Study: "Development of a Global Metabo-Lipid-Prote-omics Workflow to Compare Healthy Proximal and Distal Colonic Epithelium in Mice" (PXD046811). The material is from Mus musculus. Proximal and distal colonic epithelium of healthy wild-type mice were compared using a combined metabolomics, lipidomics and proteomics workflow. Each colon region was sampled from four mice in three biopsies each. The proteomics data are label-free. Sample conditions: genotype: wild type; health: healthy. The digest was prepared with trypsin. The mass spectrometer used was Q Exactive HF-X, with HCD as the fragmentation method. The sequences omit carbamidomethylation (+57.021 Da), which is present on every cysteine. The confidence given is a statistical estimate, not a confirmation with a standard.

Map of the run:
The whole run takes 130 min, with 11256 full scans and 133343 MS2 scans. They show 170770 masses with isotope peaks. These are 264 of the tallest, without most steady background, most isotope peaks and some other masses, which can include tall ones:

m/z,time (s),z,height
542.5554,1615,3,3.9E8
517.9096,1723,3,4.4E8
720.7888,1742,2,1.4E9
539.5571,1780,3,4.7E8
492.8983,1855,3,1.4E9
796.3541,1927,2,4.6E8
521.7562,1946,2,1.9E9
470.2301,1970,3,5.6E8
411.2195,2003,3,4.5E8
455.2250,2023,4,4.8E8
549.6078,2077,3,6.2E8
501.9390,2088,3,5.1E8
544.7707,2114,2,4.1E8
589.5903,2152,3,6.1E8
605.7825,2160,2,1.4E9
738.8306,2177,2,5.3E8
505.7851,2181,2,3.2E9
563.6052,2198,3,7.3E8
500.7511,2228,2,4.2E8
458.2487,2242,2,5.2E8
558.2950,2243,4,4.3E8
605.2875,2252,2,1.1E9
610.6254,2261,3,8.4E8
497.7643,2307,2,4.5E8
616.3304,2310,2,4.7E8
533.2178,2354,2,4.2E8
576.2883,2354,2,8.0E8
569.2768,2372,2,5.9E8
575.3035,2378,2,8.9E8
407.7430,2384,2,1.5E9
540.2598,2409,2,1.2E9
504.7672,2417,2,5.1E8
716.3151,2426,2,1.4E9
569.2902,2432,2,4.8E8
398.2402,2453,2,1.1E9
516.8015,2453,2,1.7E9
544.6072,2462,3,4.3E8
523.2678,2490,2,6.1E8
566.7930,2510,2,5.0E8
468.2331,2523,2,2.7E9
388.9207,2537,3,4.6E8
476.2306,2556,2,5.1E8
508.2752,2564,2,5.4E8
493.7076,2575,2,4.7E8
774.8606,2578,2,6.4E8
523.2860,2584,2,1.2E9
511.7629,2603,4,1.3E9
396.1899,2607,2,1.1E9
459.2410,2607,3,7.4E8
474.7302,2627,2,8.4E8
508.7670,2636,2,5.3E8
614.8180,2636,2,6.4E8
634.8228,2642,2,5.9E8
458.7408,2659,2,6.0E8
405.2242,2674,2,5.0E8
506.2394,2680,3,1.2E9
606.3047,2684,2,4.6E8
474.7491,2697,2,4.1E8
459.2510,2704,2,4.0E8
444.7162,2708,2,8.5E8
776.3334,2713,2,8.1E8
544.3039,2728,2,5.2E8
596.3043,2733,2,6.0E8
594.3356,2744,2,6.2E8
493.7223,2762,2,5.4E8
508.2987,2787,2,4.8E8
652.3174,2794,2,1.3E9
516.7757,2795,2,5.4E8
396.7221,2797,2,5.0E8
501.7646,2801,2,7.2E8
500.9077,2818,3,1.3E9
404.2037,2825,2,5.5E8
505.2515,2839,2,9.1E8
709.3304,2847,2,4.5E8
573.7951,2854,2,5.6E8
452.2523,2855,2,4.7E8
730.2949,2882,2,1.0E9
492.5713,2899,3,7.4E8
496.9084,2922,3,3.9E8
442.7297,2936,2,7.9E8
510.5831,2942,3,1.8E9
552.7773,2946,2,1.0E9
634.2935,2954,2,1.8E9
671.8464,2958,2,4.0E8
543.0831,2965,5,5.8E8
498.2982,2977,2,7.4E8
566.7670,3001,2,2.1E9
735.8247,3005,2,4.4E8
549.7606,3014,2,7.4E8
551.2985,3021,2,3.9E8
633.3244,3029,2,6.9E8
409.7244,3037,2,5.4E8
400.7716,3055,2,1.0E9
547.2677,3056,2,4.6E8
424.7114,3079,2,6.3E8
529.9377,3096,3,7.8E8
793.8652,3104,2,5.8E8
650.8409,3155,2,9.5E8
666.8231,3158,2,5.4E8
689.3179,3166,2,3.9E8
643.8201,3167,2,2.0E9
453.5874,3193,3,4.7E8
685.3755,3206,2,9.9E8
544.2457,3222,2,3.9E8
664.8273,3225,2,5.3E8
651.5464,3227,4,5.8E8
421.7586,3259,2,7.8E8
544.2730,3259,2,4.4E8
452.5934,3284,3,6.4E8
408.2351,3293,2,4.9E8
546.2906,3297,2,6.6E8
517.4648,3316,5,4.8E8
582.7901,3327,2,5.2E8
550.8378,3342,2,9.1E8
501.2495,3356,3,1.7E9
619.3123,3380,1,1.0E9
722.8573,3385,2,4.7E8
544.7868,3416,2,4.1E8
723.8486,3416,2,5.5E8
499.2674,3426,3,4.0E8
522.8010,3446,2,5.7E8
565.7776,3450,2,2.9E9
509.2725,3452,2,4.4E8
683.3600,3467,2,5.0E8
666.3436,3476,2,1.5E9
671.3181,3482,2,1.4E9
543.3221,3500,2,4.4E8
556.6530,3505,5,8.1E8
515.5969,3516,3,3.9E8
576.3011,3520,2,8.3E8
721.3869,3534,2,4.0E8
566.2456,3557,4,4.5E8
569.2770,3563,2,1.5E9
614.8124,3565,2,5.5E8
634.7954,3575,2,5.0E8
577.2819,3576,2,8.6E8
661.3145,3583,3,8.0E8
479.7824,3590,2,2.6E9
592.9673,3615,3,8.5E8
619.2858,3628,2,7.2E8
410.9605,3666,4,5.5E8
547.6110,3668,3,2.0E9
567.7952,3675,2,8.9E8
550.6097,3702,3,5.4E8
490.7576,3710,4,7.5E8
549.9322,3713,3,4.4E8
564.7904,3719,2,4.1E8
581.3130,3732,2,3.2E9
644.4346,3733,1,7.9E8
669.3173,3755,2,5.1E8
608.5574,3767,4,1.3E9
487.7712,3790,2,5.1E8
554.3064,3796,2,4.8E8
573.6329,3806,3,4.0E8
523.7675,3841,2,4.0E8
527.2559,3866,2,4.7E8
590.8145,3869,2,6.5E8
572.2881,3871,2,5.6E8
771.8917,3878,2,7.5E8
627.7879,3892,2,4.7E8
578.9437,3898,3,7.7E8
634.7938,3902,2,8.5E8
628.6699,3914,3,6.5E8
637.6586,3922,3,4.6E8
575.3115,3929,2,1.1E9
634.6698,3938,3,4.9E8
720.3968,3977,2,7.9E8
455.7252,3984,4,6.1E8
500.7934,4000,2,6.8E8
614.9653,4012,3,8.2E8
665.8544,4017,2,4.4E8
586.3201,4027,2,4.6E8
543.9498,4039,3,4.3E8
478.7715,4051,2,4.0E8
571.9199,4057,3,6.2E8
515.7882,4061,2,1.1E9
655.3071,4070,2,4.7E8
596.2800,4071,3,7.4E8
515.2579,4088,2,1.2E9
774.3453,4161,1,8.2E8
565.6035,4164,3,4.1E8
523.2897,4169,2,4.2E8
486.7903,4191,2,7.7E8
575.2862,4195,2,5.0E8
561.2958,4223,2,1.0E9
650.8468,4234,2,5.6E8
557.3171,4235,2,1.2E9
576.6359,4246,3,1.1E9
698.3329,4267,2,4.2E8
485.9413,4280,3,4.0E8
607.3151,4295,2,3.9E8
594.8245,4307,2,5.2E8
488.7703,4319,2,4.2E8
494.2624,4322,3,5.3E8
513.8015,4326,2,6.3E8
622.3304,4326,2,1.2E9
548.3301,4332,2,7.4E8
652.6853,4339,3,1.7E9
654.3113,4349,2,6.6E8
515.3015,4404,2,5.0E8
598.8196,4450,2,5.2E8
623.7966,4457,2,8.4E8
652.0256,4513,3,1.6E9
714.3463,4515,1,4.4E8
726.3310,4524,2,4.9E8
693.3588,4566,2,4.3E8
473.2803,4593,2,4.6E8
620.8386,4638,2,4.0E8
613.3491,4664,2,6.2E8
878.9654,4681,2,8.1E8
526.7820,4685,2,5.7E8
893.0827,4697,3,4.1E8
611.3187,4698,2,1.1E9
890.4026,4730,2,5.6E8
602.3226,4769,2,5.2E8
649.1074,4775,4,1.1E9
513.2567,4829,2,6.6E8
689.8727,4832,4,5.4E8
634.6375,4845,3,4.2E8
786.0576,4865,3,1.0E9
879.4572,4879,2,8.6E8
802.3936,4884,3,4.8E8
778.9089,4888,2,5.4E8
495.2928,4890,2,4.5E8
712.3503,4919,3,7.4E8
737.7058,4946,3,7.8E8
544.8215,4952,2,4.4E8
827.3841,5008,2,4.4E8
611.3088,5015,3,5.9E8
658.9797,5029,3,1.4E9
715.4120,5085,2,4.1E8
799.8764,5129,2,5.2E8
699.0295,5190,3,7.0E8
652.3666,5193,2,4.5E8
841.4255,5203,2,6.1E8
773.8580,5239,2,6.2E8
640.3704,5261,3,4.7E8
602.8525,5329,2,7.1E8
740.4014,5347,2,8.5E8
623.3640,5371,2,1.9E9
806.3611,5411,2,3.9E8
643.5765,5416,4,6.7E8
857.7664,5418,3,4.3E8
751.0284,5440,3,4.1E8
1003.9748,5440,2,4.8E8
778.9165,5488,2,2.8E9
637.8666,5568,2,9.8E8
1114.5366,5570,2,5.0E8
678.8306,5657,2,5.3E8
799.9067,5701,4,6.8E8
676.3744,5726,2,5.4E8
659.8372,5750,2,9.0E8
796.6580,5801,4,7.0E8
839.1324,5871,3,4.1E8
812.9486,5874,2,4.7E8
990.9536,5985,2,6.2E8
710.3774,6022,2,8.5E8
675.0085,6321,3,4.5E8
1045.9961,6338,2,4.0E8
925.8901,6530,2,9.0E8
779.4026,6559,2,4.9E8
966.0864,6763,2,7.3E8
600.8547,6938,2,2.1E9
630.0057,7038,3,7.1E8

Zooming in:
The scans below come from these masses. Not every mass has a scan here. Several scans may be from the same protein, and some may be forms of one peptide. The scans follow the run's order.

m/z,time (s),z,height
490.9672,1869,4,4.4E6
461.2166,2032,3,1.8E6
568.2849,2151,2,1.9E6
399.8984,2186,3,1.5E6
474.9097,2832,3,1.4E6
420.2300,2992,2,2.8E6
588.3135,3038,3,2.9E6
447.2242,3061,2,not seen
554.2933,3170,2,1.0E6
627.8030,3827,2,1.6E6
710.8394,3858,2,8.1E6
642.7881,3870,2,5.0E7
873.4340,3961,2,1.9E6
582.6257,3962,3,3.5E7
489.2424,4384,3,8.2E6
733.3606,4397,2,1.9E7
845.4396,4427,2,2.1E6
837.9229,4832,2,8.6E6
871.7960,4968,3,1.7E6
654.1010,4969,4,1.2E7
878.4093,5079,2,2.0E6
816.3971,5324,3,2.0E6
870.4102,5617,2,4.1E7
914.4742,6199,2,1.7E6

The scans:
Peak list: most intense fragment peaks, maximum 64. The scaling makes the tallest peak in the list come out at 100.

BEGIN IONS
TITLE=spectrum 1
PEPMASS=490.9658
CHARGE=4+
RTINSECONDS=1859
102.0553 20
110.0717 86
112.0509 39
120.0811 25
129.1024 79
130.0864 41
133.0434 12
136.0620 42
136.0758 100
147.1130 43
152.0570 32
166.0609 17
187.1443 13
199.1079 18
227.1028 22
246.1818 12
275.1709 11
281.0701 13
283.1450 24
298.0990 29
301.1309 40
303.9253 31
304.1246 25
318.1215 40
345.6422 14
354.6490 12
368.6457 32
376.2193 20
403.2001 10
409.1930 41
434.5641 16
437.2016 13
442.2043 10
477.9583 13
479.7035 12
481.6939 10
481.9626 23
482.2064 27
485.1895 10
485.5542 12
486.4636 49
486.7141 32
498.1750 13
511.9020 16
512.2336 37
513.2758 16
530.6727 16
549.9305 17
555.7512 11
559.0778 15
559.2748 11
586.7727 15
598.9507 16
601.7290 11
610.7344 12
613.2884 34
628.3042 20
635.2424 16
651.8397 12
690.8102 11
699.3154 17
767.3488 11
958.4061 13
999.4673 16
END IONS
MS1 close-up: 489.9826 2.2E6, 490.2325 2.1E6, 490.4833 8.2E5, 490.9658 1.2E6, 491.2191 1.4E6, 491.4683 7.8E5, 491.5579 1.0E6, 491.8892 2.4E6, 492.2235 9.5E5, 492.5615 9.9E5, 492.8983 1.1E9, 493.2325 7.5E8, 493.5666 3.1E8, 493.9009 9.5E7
Annotation: immonium H = 110.0717, y1-H2O = 129.1024, parent-H2O++++ = 486.4636, y1 = 147.1130, y1-NH3 = 130.0864, y11+++ = 409.1930, b5++ = 318.1215, y11++ = 613.2884, parent-NH3++++ = 486.7141, b6++ = 368.6457, b2 = 298.0990, y6 = 628.3042, y4 = 376.2193, immonium E = 102.0553, y9 = 999.4673, b5 = 635.2424, y5 = 513.2758, b4 = 498.1750, a1 = 133.0434, b10++ = 610.7344, y10-H2O++ = 555.7512, b10-H2O++ = 601.7290, y3 = 275.1709, PEEE internal = 485.1895, b8++ = 481.6939
Rank 1: CHAEHTPEEEIDHTGAK - confident
Protein: Heat shock 70 kDa protein 4L (Hspa4l, P48722)

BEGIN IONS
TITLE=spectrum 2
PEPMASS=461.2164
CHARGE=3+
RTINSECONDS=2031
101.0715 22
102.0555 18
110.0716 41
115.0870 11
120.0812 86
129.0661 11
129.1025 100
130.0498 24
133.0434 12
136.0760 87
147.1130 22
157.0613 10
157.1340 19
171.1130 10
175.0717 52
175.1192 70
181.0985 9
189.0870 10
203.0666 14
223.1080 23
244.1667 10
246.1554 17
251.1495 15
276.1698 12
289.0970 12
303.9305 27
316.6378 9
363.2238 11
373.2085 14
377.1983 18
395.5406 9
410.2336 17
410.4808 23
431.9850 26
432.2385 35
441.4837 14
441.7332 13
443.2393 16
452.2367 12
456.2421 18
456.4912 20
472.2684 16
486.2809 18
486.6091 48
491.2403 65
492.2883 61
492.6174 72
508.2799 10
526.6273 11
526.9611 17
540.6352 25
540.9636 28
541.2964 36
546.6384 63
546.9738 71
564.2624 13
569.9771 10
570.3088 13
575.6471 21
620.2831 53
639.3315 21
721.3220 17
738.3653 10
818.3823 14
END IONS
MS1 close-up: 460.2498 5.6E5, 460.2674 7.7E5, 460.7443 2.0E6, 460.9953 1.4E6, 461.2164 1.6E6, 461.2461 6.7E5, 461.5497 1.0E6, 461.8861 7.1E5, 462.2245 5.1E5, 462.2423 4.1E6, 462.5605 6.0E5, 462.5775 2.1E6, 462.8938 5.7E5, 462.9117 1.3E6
Annotation: immonium F = 120.0812, y1 = 175.1192, y4 = 491.2403, y5 = 620.2831, immonium Q = 101.0715, immonium E = 102.0555, y3 = 377.1983, y6 = 721.3220, y2 = 246.1554, y7 = 818.3823, b4 = 564.2624, immonium C(cam) = 133.0434, b2 = 276.1698
Rank 1: FKQCPTENMAR - confident
Protein: U4/U6 small nuclear ribonucleoprotein Prp3 (Prpf3, Q922U1)

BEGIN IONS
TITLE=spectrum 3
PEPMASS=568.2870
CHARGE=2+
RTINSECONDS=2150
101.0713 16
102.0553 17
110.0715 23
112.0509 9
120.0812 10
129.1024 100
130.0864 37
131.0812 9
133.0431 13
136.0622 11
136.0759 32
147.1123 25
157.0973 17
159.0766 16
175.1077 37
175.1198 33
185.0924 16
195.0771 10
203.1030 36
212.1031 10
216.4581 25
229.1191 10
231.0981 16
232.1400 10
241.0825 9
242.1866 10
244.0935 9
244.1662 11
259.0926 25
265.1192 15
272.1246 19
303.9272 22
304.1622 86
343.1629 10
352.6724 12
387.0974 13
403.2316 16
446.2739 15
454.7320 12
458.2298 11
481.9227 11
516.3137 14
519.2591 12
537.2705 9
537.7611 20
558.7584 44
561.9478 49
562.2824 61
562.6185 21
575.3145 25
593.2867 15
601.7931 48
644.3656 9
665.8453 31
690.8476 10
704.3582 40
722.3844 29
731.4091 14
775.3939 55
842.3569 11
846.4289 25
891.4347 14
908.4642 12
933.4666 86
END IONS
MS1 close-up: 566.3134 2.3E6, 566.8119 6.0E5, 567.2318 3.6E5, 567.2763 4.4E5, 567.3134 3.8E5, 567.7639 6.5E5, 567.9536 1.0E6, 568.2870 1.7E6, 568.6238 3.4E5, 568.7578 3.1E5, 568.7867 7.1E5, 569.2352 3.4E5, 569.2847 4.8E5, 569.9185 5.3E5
Annotation: y9 = 933.4666, y7 = 775.3939, y6 = 704.3582, a2 = 175.1077, b2 = 203.1030, y1 = 175.1198, y8 = 846.4289, y5 = 575.3145, b3-H2O = 272.1246, immonium E = 102.0553, b2-H2O = 185.0924, y4 = 446.2739, y9-H2O++ = 458.2298, b4-H2O = 343.1629, y2 = 232.1400
Rank 1: TTSAAEETIGR - fairly confident
Protein: A-kinase anchor protein 9 (Akap9, Q70FJ1)

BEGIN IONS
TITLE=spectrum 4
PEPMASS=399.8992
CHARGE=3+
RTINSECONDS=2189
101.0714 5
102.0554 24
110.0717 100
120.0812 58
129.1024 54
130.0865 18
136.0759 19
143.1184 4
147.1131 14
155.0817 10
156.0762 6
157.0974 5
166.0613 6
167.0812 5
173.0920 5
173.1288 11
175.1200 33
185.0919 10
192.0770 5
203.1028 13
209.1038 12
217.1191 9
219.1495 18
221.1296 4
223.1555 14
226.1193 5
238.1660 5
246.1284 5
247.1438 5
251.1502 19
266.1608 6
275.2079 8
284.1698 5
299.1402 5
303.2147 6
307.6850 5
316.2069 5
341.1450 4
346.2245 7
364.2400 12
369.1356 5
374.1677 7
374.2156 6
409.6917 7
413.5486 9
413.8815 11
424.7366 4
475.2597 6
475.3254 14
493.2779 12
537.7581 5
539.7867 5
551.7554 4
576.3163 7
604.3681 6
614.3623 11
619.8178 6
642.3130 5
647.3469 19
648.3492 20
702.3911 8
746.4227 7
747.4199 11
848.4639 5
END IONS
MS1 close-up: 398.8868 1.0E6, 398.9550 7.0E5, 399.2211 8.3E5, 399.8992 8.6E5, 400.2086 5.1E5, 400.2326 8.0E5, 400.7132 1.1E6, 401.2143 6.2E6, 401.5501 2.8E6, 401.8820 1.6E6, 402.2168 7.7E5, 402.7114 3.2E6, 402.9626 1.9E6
Annotation: immonium H = 110.0717, y1-H2O = 129.1024, immonium E = 102.0554, b2 = 251.1502, y1-NH3 = 130.0865, y1 = 147.1131, y4 = 475.3254, a2 = 223.1555, b4 = 493.2779, y2 = 275.2079, b3-H2O = 346.2245, b5-H2O = 576.3163, y5 = 604.3681, y4++ = 238.1660, b4++ = 247.1438
Rank 1: HILETESLKK - confident
Protein: A-kinase anchor protein 9 (Akap9, Q70FJ1)

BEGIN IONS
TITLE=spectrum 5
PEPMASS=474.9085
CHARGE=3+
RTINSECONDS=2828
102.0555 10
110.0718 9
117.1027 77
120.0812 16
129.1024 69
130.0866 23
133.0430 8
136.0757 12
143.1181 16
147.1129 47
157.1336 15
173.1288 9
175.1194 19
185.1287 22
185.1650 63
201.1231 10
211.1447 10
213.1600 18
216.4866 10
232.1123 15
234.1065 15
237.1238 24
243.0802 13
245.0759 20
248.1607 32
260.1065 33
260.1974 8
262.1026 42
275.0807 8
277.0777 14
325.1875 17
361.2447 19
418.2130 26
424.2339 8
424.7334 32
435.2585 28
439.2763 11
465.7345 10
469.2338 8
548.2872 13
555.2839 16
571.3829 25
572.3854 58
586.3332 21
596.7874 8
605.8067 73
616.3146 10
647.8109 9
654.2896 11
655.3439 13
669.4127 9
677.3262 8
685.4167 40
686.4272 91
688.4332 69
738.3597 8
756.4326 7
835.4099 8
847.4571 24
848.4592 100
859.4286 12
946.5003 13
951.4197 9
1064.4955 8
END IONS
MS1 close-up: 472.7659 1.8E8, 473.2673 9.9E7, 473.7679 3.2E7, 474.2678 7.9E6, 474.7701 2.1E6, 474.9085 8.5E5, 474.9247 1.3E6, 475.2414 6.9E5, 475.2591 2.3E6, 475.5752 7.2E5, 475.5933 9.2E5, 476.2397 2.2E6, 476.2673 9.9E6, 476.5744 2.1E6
Annotation: y1 = 175.1194, y4 = 548.2872, immonium E = 102.0555, y10++ = 647.8109, immonium C(cam) = 133.0430, parent-NH3+++ = 469.2338
Rank 1: KCSEEIKELMR - fairly confident
Protein: A-kinase anchor protein 9 (Akap9, Q70FJ1)

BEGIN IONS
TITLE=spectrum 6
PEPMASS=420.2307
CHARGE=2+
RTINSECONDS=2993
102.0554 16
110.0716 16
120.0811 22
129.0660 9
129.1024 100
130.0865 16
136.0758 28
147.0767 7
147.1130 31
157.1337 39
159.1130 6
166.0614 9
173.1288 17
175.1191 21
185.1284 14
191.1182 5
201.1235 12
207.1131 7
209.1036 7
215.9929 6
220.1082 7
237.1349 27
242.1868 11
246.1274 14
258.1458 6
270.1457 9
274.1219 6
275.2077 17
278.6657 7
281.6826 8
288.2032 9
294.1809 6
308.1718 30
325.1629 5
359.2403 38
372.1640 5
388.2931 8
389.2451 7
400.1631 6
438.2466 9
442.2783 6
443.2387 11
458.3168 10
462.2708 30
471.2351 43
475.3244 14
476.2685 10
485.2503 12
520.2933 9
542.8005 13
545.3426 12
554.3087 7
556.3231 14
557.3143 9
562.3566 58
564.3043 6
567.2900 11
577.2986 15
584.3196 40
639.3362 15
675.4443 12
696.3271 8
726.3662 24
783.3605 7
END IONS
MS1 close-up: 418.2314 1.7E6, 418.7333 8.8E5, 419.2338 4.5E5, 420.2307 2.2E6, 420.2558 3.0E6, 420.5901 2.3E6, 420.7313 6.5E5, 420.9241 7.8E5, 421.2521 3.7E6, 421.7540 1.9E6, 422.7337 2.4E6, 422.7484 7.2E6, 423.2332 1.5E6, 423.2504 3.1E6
Annotation: y1-H2O = 129.1024, y1 = 147.1130, immonium Y = 136.0758, y6 = 726.3662, a2 = 173.1288, immonium E = 102.0554, y1-NH3 = 130.0865, y5 = 639.3362, b2 = 201.1235, y4 = 476.2685, b5 = 564.3043, y2-H2O = 258.1458
Rank 1: LSYSLEK - confident
Protein: A-kinase anchor protein 9 (Akap9, Q70FJ1)
Apparently also in the isolation window: VHAYIISSLKK (3+, m/z 420.26): b2 = 237.1349, y2 = 275.2077, b3 = 308.1718, y3 = 388.2931, b4 = 471.2351, y4 = 475.3244, y5 = 562.3566, b5 = 584.3196, y6 = 675.4443

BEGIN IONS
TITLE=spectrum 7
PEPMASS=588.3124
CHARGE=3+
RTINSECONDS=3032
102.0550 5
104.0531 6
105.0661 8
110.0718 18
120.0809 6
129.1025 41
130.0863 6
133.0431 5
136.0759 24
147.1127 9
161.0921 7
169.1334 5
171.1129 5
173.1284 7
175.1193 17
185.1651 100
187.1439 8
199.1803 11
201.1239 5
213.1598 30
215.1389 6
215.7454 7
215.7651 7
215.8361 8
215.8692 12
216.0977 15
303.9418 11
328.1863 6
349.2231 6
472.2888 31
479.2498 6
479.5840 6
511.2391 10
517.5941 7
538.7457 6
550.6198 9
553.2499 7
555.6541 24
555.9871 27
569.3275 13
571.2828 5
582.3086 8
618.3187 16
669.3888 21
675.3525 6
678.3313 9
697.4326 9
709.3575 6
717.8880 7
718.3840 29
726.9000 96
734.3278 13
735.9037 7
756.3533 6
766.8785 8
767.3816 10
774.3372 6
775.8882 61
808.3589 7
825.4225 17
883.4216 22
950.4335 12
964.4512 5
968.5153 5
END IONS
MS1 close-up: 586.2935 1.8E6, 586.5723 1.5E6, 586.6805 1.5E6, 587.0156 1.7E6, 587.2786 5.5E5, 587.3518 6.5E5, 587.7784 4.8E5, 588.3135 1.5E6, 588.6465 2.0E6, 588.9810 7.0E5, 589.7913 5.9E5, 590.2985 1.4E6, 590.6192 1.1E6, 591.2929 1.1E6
Annotation: a2 = 185.1651, y13-H3PO4++ = 726.9000, y13++ = 775.8882, y4 = 472.2888, b2 = 213.1598, y12++ = 718.3840, parent-H3PO4+++ M+1 = 555.9871, parent-H3PO4+++ = 555.6541, y12-H3PO4++ = 669.3888, y14++ = 825.4225, y1 = 175.1193, y10++ = 618.3187, SQ internal = 216.0977, y10-H3PO4++ = 569.3275, y13-NH3++ = 767.3816, y6 = 697.4326, y14+++ = 550.6198, parent-H2O+++ = 582.3086, y13-H2O++ = 766.8785, y13+++ = 517.5941, SL-CO internal = 173.1284, y6++ = 349.2231, y12+++ M+1 = 479.5840, y12+++ = 479.2498, b3 = 328.1863, b9-H3PO4 = 968.5153, SL internal = 201.1239
Rank 1: LVDSLSQRS(+79.97)PKPSLR - leaning; alternatively LVDSLS(+79.97)QRSPKPSLR - doubtful
Too few site-determining ions to place the modification firmly.
Protein: Septin-9 (Septin9, Q80UG5)

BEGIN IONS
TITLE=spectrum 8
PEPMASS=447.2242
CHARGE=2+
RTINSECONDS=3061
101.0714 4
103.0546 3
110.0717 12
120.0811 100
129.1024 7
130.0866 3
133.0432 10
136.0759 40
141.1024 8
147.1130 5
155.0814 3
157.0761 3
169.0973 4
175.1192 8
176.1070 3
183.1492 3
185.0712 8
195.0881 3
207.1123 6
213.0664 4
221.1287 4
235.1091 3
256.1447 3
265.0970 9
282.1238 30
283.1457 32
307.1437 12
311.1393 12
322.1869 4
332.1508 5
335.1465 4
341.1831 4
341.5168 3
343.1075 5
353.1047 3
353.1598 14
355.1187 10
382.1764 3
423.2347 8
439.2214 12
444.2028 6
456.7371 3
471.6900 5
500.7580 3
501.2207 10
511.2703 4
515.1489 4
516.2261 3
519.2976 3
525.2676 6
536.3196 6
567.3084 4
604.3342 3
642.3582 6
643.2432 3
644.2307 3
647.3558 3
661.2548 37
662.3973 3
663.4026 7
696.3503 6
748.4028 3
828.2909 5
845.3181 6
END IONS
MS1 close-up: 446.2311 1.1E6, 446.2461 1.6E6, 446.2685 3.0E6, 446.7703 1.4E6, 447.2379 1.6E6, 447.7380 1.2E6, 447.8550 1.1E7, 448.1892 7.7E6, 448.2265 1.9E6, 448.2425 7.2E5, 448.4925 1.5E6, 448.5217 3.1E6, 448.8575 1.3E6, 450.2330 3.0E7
Annotation: immonium C(cam) = 133.0432, y1-H2O = 129.1024, y1 = 147.1130, y1-NH3 = 130.0866
Rank 1: KCSEEIK - tentative
Protein: A-kinase anchor protein 9 (Akap9, Q70FJ1) (or a close relative), if the peptide is right

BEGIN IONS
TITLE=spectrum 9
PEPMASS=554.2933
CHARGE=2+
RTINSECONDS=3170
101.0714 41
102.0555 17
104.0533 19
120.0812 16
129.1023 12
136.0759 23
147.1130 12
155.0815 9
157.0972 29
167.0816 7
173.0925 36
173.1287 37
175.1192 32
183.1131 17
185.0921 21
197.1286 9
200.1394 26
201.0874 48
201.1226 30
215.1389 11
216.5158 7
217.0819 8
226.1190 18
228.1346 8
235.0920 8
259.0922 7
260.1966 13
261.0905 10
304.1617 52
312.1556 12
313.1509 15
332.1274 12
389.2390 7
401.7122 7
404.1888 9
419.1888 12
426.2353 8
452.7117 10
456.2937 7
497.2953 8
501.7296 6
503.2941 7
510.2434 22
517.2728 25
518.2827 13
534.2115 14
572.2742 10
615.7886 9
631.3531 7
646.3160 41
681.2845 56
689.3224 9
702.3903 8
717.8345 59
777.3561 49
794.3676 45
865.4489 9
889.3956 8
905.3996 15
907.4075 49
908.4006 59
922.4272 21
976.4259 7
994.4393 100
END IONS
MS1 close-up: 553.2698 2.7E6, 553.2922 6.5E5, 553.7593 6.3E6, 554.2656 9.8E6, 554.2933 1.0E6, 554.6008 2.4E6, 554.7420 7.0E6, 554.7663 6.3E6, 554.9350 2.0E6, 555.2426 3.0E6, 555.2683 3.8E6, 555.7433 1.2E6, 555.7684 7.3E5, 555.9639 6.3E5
Annotation: immonium Q = 101.0714, y1 = 175.1192, immonium Y = 136.0759, a1 = 102.0555, a2 = 215.1389, y7 = 865.4489, y6 = 702.3903, y4 = 503.2941, y5 = 631.3531
Rank 1: ELYAQLQSR - fairly confident
Protein: A-kinase anchor protein 9 (Akap9, Q70FJ1)
Apparently also in the isolation window: SPQIFDDER (2+, m/z 553.76): b2 = 185.0921, y2 = 304.1617, b3 = 313.1509, y3 = 419.1888, b4 = 426.2353, y5 = 681.2845, y6 = 794.3676, y7 = 922.4272

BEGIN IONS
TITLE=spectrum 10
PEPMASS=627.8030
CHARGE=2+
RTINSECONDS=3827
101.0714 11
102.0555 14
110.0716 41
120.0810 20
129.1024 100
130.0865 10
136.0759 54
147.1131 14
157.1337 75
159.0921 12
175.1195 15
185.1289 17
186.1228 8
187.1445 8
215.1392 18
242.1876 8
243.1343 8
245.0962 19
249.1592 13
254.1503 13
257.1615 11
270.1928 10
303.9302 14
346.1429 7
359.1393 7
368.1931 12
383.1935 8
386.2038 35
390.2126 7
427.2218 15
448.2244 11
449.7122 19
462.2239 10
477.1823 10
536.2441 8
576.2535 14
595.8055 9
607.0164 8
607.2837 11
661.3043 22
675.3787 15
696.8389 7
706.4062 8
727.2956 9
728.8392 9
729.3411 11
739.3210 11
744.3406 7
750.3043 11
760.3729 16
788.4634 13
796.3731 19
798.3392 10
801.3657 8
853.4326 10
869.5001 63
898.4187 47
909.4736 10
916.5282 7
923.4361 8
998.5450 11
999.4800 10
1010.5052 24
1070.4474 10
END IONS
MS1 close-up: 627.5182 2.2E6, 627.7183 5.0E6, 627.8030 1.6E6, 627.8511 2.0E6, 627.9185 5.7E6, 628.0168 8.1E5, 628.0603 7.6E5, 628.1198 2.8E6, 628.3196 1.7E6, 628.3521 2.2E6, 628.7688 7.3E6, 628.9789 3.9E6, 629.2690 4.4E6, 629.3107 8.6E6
Annotation: immonium Y = 136.0759, y8 = 1010.5052, b6-H2O = 661.3043, b2 = 245.0962, y6 = 796.3731, y1 = 175.1195, immonium W = 159.0921, y7 = 909.4736, parent-CH4SO++ = 595.8055, y3 = 390.2126, b3 = 346.1429
Rank 1: PM(+15.99)TLGYWNTR - confident
Protein: Glutathione S-transferase Mu 3 (Gstm3, P19639)
Apparently also in the isolation window: ALSDHHVYLEGTLLKPNM(+15.99)VTPGHACTQK (5+, m/z 627.52): y1 = 147.1131, b2 = 185.1289, b7 = 760.3729, y7 = 801.3657, y8 = 898.4187, b8 = 923.4361

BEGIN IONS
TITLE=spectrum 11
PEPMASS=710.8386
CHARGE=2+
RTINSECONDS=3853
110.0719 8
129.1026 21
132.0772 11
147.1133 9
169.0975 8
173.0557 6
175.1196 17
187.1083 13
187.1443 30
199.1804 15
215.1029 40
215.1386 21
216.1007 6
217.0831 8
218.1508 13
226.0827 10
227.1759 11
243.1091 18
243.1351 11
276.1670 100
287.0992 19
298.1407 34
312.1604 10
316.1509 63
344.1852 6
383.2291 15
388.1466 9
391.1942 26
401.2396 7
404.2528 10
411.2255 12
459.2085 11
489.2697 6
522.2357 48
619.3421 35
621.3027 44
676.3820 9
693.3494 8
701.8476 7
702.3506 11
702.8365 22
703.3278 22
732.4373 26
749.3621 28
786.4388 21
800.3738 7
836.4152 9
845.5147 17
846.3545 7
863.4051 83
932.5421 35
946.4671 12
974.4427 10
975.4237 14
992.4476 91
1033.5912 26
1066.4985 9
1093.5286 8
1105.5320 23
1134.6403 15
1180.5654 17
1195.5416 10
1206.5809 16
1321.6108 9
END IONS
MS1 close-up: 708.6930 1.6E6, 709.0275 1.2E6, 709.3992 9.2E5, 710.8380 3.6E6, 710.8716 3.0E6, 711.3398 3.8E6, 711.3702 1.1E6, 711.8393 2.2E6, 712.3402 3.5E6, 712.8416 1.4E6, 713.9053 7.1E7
Annotation: y2 = 276.1670, y8 = 992.4476, y7 = 863.4051, b3 = 316.1509, y4 = 522.2357, y5 = 621.3027, b2 = 215.1029, b3-H2O = 298.1407, TL-CO internal = 187.1443, y6 = 749.3621, y3 = 391.1942, y9 = 1105.5320, TL internal = 215.1386, y1 = 175.1196, y10 = 1206.5809, y8-NH3 = 975.4237, a2 = 187.1083, b4-H2O = 411.2255, DTLE internal = 459.2085, LE internal = 243.1351, y8-H2O = 974.4427, y11 = 1321.6108, DT internal = 217.0831, b7 = 800.3738
Rank 1: VDTLENQVMDTR - confident
Protein: Glutathione S-transferase Mu 3 (Gstm3, P19639)
Apparently also in the isolation window: NQSFCPTVNLDK (2+, m/z 711.84): y1 = 147.1133, b2 = 243.1091, y4 = 489.2697, y7 = 786.4388, y8 = 946.4671, y10 = 1180.5654

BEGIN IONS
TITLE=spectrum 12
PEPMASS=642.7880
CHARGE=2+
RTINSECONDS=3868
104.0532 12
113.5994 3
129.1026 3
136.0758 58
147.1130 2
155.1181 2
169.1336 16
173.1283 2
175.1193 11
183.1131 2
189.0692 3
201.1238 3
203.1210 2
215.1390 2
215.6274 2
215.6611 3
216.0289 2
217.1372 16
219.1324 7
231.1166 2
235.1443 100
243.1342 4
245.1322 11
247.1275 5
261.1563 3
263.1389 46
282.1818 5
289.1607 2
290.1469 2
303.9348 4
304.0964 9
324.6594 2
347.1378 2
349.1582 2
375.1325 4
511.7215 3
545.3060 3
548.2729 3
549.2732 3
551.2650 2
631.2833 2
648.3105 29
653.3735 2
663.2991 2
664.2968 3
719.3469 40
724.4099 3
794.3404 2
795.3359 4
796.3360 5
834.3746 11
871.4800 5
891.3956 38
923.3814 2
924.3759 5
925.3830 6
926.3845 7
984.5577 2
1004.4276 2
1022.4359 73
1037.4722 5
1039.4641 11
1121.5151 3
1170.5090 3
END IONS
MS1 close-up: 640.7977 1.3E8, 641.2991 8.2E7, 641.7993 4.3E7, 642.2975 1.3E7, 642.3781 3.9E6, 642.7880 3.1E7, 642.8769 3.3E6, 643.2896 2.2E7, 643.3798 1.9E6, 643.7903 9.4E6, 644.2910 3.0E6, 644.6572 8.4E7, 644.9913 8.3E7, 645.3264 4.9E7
Annotation: a2 = 235.1443, y9 = 1022.4359, immonium Y = 136.0758, b2 = 263.1389, y6 = 719.3469, y8 = 891.3956, y5 = 648.3105, immonium M = 104.0532, y1 = 175.1193, y7 = 834.3746, MGD internal = 304.0964, MGDA internal = 375.1325, MG internal = 189.0692, y10 = 1121.5151, y9++ = 511.7215, y5-NH3 = 631.2833, VM-CO internal = 203.1210, y5++ = 324.6594, y9-H2O = 1004.4276, VM internal = 231.1166, y2 = 290.1469
Rank 1: YVMGDAPNFDR - confident
Protein: Glutathione S-transferase Mu 3 (Gstm3, P19639)

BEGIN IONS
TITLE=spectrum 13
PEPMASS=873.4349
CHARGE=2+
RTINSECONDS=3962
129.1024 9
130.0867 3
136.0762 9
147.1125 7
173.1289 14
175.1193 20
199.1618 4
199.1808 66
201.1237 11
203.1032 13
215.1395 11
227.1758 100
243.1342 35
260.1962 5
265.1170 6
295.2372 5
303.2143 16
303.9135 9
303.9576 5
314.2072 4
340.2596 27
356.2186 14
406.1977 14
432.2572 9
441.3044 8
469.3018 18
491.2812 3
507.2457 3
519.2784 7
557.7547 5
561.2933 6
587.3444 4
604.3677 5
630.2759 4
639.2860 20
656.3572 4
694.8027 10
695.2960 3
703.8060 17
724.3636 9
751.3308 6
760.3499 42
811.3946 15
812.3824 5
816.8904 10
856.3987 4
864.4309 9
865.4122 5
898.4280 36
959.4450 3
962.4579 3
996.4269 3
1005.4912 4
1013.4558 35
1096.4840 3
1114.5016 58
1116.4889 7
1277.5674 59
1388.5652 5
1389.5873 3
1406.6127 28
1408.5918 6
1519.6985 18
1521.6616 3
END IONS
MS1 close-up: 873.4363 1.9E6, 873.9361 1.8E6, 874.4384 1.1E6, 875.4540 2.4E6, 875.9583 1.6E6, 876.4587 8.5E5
Annotation: b2 = 227.1758, a2 = 199.1808, y10 = 1277.5674, y9 = 1114.5016, y12++ = 760.3499, y7 = 898.4280, LE internal = 243.1342, y8 = 1013.4558, y11 = 1406.6127, b3 = 340.2596, y1 = 175.1193, y10++ = 639.2860, b4 = 469.3018, y12 = 1519.6985, y11++ = 703.8060, y2 = 303.2143, y6 = 811.3946, LEY internal = 406.1977, LLE internal = 356.2186, LE-CO internal = 215.1395, y13++ = 816.8904, y11-H2O++ = 694.8027, y5 = 724.3636, immonium Y = 136.0762, parent-H2O++ = 864.4309, y3 = 432.2572, a4 = 441.3044, LLEY internal = 519.2784, YT internal = 265.1170, y9++ = 557.7547, y10-H2O++ = 630.2759, y9-H2O = 1096.4840, y11-NH3++ = 695.2960, y11-NH3 = 1389.5873, y8-NH3 = 996.4269, LEYT internal = 507.2457
Rank 1: LLLEYTDSSYEEKR - confident
Protein: Glutathione S-transferase Mu 3 (Gstm3, P19639)

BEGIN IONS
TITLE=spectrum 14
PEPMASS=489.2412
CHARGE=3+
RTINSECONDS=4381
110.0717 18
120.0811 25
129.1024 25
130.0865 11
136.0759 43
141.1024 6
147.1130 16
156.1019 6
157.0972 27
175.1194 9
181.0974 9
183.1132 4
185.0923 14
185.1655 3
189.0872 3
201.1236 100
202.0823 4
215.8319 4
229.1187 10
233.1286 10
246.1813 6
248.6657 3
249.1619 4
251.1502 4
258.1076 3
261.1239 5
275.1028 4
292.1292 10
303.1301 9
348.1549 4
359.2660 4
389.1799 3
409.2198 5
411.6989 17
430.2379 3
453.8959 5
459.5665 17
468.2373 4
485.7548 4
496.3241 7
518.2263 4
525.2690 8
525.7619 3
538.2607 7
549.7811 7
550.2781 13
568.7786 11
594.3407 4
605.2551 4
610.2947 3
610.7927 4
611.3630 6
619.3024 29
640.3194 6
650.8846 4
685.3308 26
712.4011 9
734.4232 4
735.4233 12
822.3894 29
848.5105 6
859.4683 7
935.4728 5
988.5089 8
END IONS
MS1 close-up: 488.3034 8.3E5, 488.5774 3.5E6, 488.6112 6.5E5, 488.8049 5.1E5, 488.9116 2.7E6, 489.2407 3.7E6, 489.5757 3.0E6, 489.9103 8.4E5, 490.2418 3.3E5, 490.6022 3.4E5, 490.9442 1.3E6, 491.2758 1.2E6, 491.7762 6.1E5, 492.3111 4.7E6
Annotation: a2 = 201.1236, immonium Y = 136.0759, y10++ = 619.3024, y6 = 822.3894, y5 = 685.3308, immonium F = 120.0811, immonium H = 110.0717, y6++ = 411.6989, y9++ = 568.7786, b2 = 229.1187, y1 = 175.1194, TSN internal = 303.1301, y4 = 538.2607, y3 = 409.2198, y4-NH3++ = 261.1239, y7 = 935.4728, y10-NH3++ = 610.7927, IH internal = 251.1502, y7++ = 468.2373, SN internal = 202.0823, TS internal = 189.0872, y10-H2O++ = 610.2947
Rank 1: DITSNIHFEAYR - confident
Protein: Septin-9 (Septin9, Q80UG5)
Apparently also in the isolation window: SPYQEFTDHLVK (3+, m/z 488.58): y1 = 147.1130, b2 = 185.0923, y2 = 246.1813, b3 = 348.1549, y3 = 359.2660, y4 = 496.3241, b5 = 605.2551, y6 = 712.4011, y7 = 859.4683, y8 = 988.5089

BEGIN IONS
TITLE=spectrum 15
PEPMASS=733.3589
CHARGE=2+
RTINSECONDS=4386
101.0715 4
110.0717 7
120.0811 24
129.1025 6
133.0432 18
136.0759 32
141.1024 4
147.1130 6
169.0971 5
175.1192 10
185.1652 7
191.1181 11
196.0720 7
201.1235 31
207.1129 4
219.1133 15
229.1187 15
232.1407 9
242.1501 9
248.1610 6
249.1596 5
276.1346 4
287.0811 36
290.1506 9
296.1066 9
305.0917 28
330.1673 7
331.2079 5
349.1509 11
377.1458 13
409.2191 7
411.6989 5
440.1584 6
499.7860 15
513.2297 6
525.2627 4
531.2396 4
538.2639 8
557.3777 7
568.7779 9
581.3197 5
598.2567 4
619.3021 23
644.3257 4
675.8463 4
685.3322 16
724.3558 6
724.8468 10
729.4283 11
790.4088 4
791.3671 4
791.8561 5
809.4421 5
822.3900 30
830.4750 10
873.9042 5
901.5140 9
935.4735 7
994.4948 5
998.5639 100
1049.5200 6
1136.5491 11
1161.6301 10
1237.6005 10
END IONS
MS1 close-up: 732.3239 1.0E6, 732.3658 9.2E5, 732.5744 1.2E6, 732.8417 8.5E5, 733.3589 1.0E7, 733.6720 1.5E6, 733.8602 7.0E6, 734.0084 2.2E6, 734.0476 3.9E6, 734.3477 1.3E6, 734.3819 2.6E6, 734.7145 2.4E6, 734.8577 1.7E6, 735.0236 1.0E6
Same neutral mass as scan 14, in a different charge state and at about the same time. The peaks in common include scan 14's y3, y4, y5, y6, y6++, y7, y9++ and y10++.
Annotation: immonium Y = 136.0759, a2 = 201.1235, y6 = 822.3900, immonium F = 120.0811, y10++ = 619.3021, y5 = 685.3322, b2 = 229.1187, y9 = 1136.5491, parent-NH3++ = 724.8468, y1 = 175.1192, y10 = 1237.6005, y9++ = 568.7779, y4 = 538.2639, b3 = 330.1673, y7 = 935.4735, immonium H = 110.0717, y3 = 409.2191, y8 = 1049.5200, parent-H2O++ = 724.3558, b5-H2O = 513.2297, y6++ = 411.6989, y11++ = 675.8463, b5 = 531.2396, b6 = 644.3257, y8++ = 525.2627
Rank 1: DITSNIHFEAYR - confident
Protein: Septin-9 (Septin9, Q80UG5)

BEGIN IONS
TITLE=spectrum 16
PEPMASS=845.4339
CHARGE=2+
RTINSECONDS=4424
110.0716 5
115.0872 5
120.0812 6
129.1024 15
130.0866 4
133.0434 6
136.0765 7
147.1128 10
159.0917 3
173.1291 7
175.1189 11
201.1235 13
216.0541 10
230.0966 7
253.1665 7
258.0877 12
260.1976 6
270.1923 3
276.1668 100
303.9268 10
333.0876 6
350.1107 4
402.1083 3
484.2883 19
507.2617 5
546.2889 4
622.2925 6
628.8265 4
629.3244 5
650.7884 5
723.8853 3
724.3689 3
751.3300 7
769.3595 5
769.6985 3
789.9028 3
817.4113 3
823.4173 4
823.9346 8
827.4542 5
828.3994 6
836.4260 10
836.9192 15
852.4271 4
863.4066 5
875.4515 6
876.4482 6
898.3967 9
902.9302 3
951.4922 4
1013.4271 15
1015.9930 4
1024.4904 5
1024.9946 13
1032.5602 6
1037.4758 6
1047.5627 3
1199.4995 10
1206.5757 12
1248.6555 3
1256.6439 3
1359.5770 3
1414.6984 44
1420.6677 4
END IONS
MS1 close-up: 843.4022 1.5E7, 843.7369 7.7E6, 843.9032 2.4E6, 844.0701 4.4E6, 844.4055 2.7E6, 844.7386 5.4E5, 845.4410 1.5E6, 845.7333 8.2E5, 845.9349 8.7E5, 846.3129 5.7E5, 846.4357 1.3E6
Compared with scan 11, this peptide measures about 269.19 Da heavier. The peaks in common include that scan's y1, y2, y7 and y10. Moved by the same mass: scan 11's b2 to 484.2883 (b4 here).
Annotation: y2 = 276.1668, b12 = 1414.6984, b4 = 484.2883, parent-NH3++ = 836.9192, y10 = 1206.5757, y1 = 175.1189, parent-H2O++ = 836.4260, b2-NH3 = 253.1665, y7 = 863.4066, b7 = 827.4542, y12 = 1420.6677, b2 = 270.1923
Rank 1: IRVDTLENQVMDTR - fairly confident
Protein: Glutathione S-transferase Mu 3 (Gstm3, P19639)

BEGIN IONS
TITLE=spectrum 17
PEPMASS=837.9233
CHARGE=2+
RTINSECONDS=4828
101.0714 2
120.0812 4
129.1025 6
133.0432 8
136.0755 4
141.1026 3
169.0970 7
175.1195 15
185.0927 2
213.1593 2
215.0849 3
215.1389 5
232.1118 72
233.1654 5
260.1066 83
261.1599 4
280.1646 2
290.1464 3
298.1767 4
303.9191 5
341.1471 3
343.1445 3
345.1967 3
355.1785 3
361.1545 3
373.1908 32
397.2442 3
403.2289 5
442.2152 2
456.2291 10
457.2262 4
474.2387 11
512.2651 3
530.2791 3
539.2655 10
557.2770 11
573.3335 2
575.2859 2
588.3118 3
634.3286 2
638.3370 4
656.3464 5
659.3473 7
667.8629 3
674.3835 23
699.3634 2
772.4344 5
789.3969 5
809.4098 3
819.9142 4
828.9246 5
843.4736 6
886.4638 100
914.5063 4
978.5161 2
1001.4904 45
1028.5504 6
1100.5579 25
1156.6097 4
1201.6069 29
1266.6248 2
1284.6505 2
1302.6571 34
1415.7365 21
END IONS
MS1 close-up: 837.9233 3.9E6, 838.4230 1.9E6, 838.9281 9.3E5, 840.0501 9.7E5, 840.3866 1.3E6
Annotation: y8 = 886.4638, b2 = 260.1066, a2 = 232.1118, y9 = 1001.4904, y12 = 1302.6571, b3 = 373.1908, y11 = 1201.6069, y10 = 1100.5579, y6 = 674.3835, y13 = 1415.7365, y1 = 175.1195, b4 = 474.2387, b5-H2O = 557.2770, b4-H2O = 456.2291, a1 = 133.0432, LT internal = 215.1389, parent-H2O++ = 828.9246, y3 = 403.2289, b6-H2O = 656.3464, a3 = 345.1967, y2 = 290.1464, b3-H2O = 355.1785, y12-H2O = 1284.6505, y13-H2O++ = 699.3634, VL internal = 213.1593, y5 = 573.3335, b5 = 575.2859
Rank 1: CVLTTVDPDTGIIDR - confident
Protein: Mitochondrial amidoxime reducing component 2 (Mtarc2, Q922Q1)
Apparently also in the isolation window: FLEQQNAALAAEVNR (2+, m/z 837.44): b2 = 261.1599, y5 = 588.3118, y6 = 659.3473, y7 = 772.4344, y8 = 843.4736, y9 = 914.5063, y10 = 1028.5504, y11 = 1156.6097

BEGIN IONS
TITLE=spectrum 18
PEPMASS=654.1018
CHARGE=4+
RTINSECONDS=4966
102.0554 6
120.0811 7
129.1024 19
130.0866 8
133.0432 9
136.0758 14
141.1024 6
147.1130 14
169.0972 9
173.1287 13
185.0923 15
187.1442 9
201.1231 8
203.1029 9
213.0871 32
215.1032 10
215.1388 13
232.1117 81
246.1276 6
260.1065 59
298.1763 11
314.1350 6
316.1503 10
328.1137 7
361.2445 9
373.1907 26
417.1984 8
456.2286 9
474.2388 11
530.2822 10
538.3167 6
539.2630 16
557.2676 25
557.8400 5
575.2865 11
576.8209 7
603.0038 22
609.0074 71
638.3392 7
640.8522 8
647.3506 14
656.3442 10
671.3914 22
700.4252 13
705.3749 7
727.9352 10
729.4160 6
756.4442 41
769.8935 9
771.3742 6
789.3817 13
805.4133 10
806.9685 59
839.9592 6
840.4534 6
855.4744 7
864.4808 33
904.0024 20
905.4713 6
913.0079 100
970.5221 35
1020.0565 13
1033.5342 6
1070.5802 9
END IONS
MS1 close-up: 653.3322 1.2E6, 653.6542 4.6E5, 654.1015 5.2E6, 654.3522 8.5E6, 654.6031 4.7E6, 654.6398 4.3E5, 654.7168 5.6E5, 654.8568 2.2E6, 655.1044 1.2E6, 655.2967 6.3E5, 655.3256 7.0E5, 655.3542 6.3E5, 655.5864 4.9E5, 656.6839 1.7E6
Against scan 17, this peptide measures about 938.55 Da heavier. Shared peaks include that scan's b2, b3, b4 and b5.
Annotation: y16++ = 913.0079, a2 = 232.1117, y16+++ = 609.0074, y14++ = 806.9685, b2 = 260.1065, y13++ = 756.4442, y17++ = 970.5221, y15++ = 864.4808, DP internal = 213.0871, b3 = 373.1907, y11++ = 671.3914, y16-H2O++ = 904.0024, y1-H2O = 129.1024, DP-CO internal = 185.0923, y17+++ = 647.3506, y1 = 147.1130, y6 = 700.4252, TV-CO internal = 173.1287, LT internal = 215.1388, y18++ = 1020.0565, b7 = 789.3817, b4 = 474.2388, b5 = 575.2865, TVD internal = 316.1503, b6-H2O = 656.3442, VD internal = 215.1032, y12++ = 727.9352, TT internal = 203.1029, a1 = 133.0432, LT-CO internal = 187.1442, b4-H2O = 456.2286, y19++ = 1070.5802, y3 = 361.2445, TTVD internal = 417.1984, y1-NH3 = 130.0866, TV internal = 201.1231, DPD internal = 328.1137, y15-H2O++ = 855.4744, b7-H2O = 771.3742, immonium E = 102.0554, PDT internal = 314.1350, y14+++ = 538.3167
Rank 1: CVLTTVDPDTGIIDRKEPLETLK - confident
Protein: Mitochondrial amidoxime reducing component 2 (Mtarc2, Q922Q1)

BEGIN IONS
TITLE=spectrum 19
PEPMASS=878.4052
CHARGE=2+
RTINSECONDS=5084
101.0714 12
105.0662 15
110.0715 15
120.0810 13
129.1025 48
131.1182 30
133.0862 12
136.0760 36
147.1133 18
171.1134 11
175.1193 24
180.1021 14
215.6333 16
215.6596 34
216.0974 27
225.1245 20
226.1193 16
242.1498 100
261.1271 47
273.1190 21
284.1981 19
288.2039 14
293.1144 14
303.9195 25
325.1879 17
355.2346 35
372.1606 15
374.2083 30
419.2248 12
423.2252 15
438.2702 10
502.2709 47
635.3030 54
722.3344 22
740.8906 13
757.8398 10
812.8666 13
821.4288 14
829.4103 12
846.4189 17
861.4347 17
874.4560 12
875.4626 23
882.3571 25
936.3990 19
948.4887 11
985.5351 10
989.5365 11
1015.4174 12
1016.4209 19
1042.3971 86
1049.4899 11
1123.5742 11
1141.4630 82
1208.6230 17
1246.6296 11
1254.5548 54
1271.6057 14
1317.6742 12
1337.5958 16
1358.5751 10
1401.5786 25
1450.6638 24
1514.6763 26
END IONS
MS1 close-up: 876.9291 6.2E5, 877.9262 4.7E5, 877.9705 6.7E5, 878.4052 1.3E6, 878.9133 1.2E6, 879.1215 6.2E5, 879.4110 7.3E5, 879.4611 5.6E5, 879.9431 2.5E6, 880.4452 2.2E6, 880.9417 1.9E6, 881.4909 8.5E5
Annotation: b2 = 242.1498, y8 = 1042.3971, y9 = 1141.4630, y10 = 1254.5548, y5 = 635.3030, y1-H2O = 129.1025, b4 = 502.2709, LM(+15.99) internal = 261.1271, b3 = 355.2346, LM(+15.99)I internal = 374.2083, y12 = 1514.6763, y11 = 1401.5786, y7 = 882.3571, y12-CH4SO = 1450.6638, y6 = 722.3344, b2-NH3 = 225.1245, y1 = 147.1133, y11-CH4SO = 1337.5958, y3 = 423.2252, immonium F = 120.0810, y13-H2O++ = 812.8666, immonium Q = 101.0714, b7 = 874.4560, b4-CH4SO = 438.2702, y12++ = 757.8398
Rank 1: IQLM(+15.99)IVCCSPDFEK - fairly confident
Protein: Glutathione S-transferase Mu 3 (Gstm3, P19639)

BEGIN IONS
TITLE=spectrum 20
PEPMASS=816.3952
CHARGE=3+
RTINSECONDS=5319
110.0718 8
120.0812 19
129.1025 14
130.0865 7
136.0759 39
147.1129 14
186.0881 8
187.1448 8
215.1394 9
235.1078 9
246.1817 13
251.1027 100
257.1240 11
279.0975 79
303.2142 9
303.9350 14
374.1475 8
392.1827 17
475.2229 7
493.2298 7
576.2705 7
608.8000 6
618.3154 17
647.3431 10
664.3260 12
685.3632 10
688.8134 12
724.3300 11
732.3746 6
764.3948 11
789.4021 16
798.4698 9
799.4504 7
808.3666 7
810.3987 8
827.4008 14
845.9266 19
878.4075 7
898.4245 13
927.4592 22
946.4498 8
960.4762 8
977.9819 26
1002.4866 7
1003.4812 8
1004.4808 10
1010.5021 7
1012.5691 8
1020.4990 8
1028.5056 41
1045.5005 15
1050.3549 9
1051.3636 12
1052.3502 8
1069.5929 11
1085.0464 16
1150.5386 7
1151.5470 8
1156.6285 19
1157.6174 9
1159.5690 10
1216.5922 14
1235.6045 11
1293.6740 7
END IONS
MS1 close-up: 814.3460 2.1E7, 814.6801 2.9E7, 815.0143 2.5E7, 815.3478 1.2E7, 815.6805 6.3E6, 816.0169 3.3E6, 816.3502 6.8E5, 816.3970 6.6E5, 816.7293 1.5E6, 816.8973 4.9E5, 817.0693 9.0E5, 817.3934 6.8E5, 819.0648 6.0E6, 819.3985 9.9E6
Annotation: a2 = 251.1027, b2 = 279.0975, y18++ = 1028.5056, immonium Y = 136.0759, y17++ = 977.9819, y16++ = 927.4592, y15++ = 845.9266, immonium F = 120.0812, y11 = 1156.6285, b3 = 392.1827, y19++ = 1085.0464, y1-H2O = 129.1025, y1 = 147.1129, y2 = 246.1817, y14++ = 764.3948, y10 = 1069.5929, y12++ = 647.3431, SF internal = 235.1078, LT internal = 215.1394, LT-CO internal = 187.1448, parent-H2O+++ = 810.3987, immonium H = 110.0718, y9 = 1012.5691, b4 = 493.2298, b5-H2O = 576.2705, y12 = 1293.6740, b4-H2O = 475.2229, y1-NH3 = 130.0865
Rank 1: DYLTTYYSFHSGPVAEQEIVK - confident
Protein: Indolethylamine N-methyltransferase (Inmt, P40936)

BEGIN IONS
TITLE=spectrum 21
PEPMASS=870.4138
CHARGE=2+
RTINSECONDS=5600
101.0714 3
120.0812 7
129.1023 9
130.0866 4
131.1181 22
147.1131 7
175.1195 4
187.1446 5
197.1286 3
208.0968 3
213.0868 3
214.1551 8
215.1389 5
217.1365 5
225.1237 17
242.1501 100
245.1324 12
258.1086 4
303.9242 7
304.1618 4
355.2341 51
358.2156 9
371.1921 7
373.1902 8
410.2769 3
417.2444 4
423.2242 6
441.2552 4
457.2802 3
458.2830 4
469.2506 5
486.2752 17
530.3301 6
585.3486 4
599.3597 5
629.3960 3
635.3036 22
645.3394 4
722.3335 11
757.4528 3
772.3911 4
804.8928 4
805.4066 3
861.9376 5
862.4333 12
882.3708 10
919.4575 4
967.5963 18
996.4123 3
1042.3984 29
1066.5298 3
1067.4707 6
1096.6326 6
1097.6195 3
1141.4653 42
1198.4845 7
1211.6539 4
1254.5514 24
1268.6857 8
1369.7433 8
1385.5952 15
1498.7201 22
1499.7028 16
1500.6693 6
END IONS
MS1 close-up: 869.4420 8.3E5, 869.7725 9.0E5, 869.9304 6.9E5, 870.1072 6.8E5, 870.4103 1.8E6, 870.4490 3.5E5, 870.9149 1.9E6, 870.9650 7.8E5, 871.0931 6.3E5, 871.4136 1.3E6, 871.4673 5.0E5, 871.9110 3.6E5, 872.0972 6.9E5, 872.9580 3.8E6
Against scan 19, the neutral mass is about 15.98 Da lighter. Recurring here: that scan's y1, y3, y5, y6, y7, y8, y9 and y10. Moved by the same mass: that scan's y11 to 1385.5952.
Annotation: b2 = 242.1501, b3 = 355.2341, y9 = 1141.4653, y8 = 1042.3984, y10 = 1254.5514, y5 = 635.3036, b2-NH3 = 225.1237, b4 = 486.2752, y11 = 1385.5952, LM internal = 245.1324, y6 = 722.3335, y7 = 882.3708, y1-H2O = 129.1023, LMI internal = 358.2156, QLM internal = 373.1902, a2 = 214.1551, y1 = 147.1131, immonium F = 120.0812, y3 = 423.2242, b4-NH3 = 469.2506, LM-CO internal = 217.1365, b5 = 599.3597, y1-NH3 = 130.0866, a4 = 458.2830, immonium Q = 101.0714, PD internal = 213.0868
Rank 1: IQLMIVCCSPDFEK - confident
Protein: Glutathione S-transferase Mu 3 (Gstm3, P19639)
Apparently also in the isolation window: IQETGDEPLQVLIER (2+, m/z 870.46): y1 = 175.1195, y2 = 304.1618, b3 = 371.1921, y3 = 417.2444, y4 = 530.3301, y5 = 629.3960, y6 = 757.4528, y8 = 967.5963, y9 = 1096.6326, y11 = 1268.6857, y12 = 1369.7433

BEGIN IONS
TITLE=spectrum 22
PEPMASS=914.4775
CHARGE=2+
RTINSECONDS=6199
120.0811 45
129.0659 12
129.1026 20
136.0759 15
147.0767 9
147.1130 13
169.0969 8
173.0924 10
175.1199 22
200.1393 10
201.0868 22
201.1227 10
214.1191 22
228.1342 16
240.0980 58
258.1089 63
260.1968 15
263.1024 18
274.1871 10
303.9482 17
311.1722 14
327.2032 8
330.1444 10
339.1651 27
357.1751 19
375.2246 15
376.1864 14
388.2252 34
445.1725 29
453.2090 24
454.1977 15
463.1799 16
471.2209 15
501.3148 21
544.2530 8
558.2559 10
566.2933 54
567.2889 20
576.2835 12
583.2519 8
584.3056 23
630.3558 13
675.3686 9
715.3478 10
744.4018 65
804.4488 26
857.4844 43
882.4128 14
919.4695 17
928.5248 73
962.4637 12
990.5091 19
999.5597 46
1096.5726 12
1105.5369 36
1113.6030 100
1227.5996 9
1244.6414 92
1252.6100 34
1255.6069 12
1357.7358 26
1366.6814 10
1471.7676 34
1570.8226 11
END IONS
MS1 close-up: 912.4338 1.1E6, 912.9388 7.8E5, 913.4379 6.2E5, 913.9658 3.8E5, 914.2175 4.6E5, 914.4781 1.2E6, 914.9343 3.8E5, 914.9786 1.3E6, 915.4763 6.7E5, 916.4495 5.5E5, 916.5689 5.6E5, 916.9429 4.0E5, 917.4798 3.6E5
Annotation: y10 = 1113.6030, y11 = 1244.6414, y8 = 928.5248, y6 = 744.4018, b2 = 258.1089, b2-H2O = 240.0980, b5-H2O = 566.2933, y9 = 999.5597, y7 = 857.4844, y3 = 388.2252, y13 = 1471.7676, b3-H2O = 339.1651, y12 = 1357.7358, b4-H2O = 453.2090, b5 = 584.3056, y1 = 175.1199, VN internal = 214.1191, y4 = 501.3148, b3 = 357.1751, QV internal = 228.1342, b4-NH3 = 454.1977, b4 = 471.2209, b8-H2O = 882.4128, y5 = 630.3558, y10-NH3 = 1096.5726, y14 = 1570.8226, b6 = 715.3478, QV-CO internal = 200.1393, y2 = 274.1871, y11-NH3 = 1227.5996, VNL internal = 327.2032
Rank 1: EQVNLMNAAINELNVR - confident
Protein: A-kinase anchor protein 9 (Akap9, Q70FJ1)

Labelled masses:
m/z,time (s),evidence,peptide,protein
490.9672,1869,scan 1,CHAEHTPEEEIDHTGAK,Hspa4l
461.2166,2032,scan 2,FKQCPTENMAR,Prpf3
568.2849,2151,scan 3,TTSAAEETIGR,Akap9
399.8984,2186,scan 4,HILETESLKK,Akap9
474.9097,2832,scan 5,KCSEEIKELMR,Akap9
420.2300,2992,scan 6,LSYSLEK,Akap9
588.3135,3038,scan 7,LVDSLSQRS(+79.97)PKPSLR (site uncertain),Septin9
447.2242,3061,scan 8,KCSEEIK (uncertain),"Akap9 (or a close relative), if the peptide is right"
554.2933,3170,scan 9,ELYAQLQSR,Akap9
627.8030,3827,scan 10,PM(+15.99)TLGYWNTR,Gstm3
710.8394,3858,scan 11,VDTLENQVMDTR,Gstm3
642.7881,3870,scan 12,YVMGDAPNFDR,Gstm3
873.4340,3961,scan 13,LLLEYTDSSYEEKR,Gstm3
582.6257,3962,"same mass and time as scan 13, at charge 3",LLLEYTDSSYEEKR,Gstm3
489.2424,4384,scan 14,DITSNIHFEAYR,Septin9
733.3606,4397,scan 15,DITSNIHFEAYR,Septin9
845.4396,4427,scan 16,IRVDTLENQVMDTR,Gstm3
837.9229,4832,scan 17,CVLTTVDPDTGIIDR,Mtarc2
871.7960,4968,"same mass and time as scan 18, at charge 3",CVLTTVDPDTGIIDRKEPLETLK,Mtarc2
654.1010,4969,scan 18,CVLTTVDPDTGIIDRKEPLETLK,Mtarc2
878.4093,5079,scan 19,IQLM(+15.99)IVCCSPDFEK,Gstm3
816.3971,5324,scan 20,DYLTTYYSFHSGPVAEQEIVK,Inmt
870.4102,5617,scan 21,IQLMIVCCSPDFEK,Gstm3
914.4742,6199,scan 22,EQVNLMNAAINELNVR,Akap9

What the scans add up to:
- Scans 3, 4, 5, 6, 9 and 22: 6 peptides of A-kinase anchor protein 9 (Akap9, Q70FJ1). These scans cover residues 368-378, 465-480, 1702-1712, 2650-2656, 2750-2759 and 3212-3220 of its 3797 residues. Scan 8 may belong here too.
- Scans 7, 14 and 15: 2 peptides of Septin-9 (Septin9, Q80UG5). These scans cover residues 77-91 and 548-559 of its 583 residues.
- Scans 10, 11, 12, 13, 16, 19 and 21: 6 peptides of Glutathione S-transferase Mu 3 (Gstm3, P19639). These scans cover residues 2-11, 19-43 and 95-122 of its 218 residues.
- Scans 17 and 18: 2 peptides of Mitochondrial amidoxime reducing component 2 (Mtarc2, Q922Q1). These scans cover residues 274-296 of its 338 residues.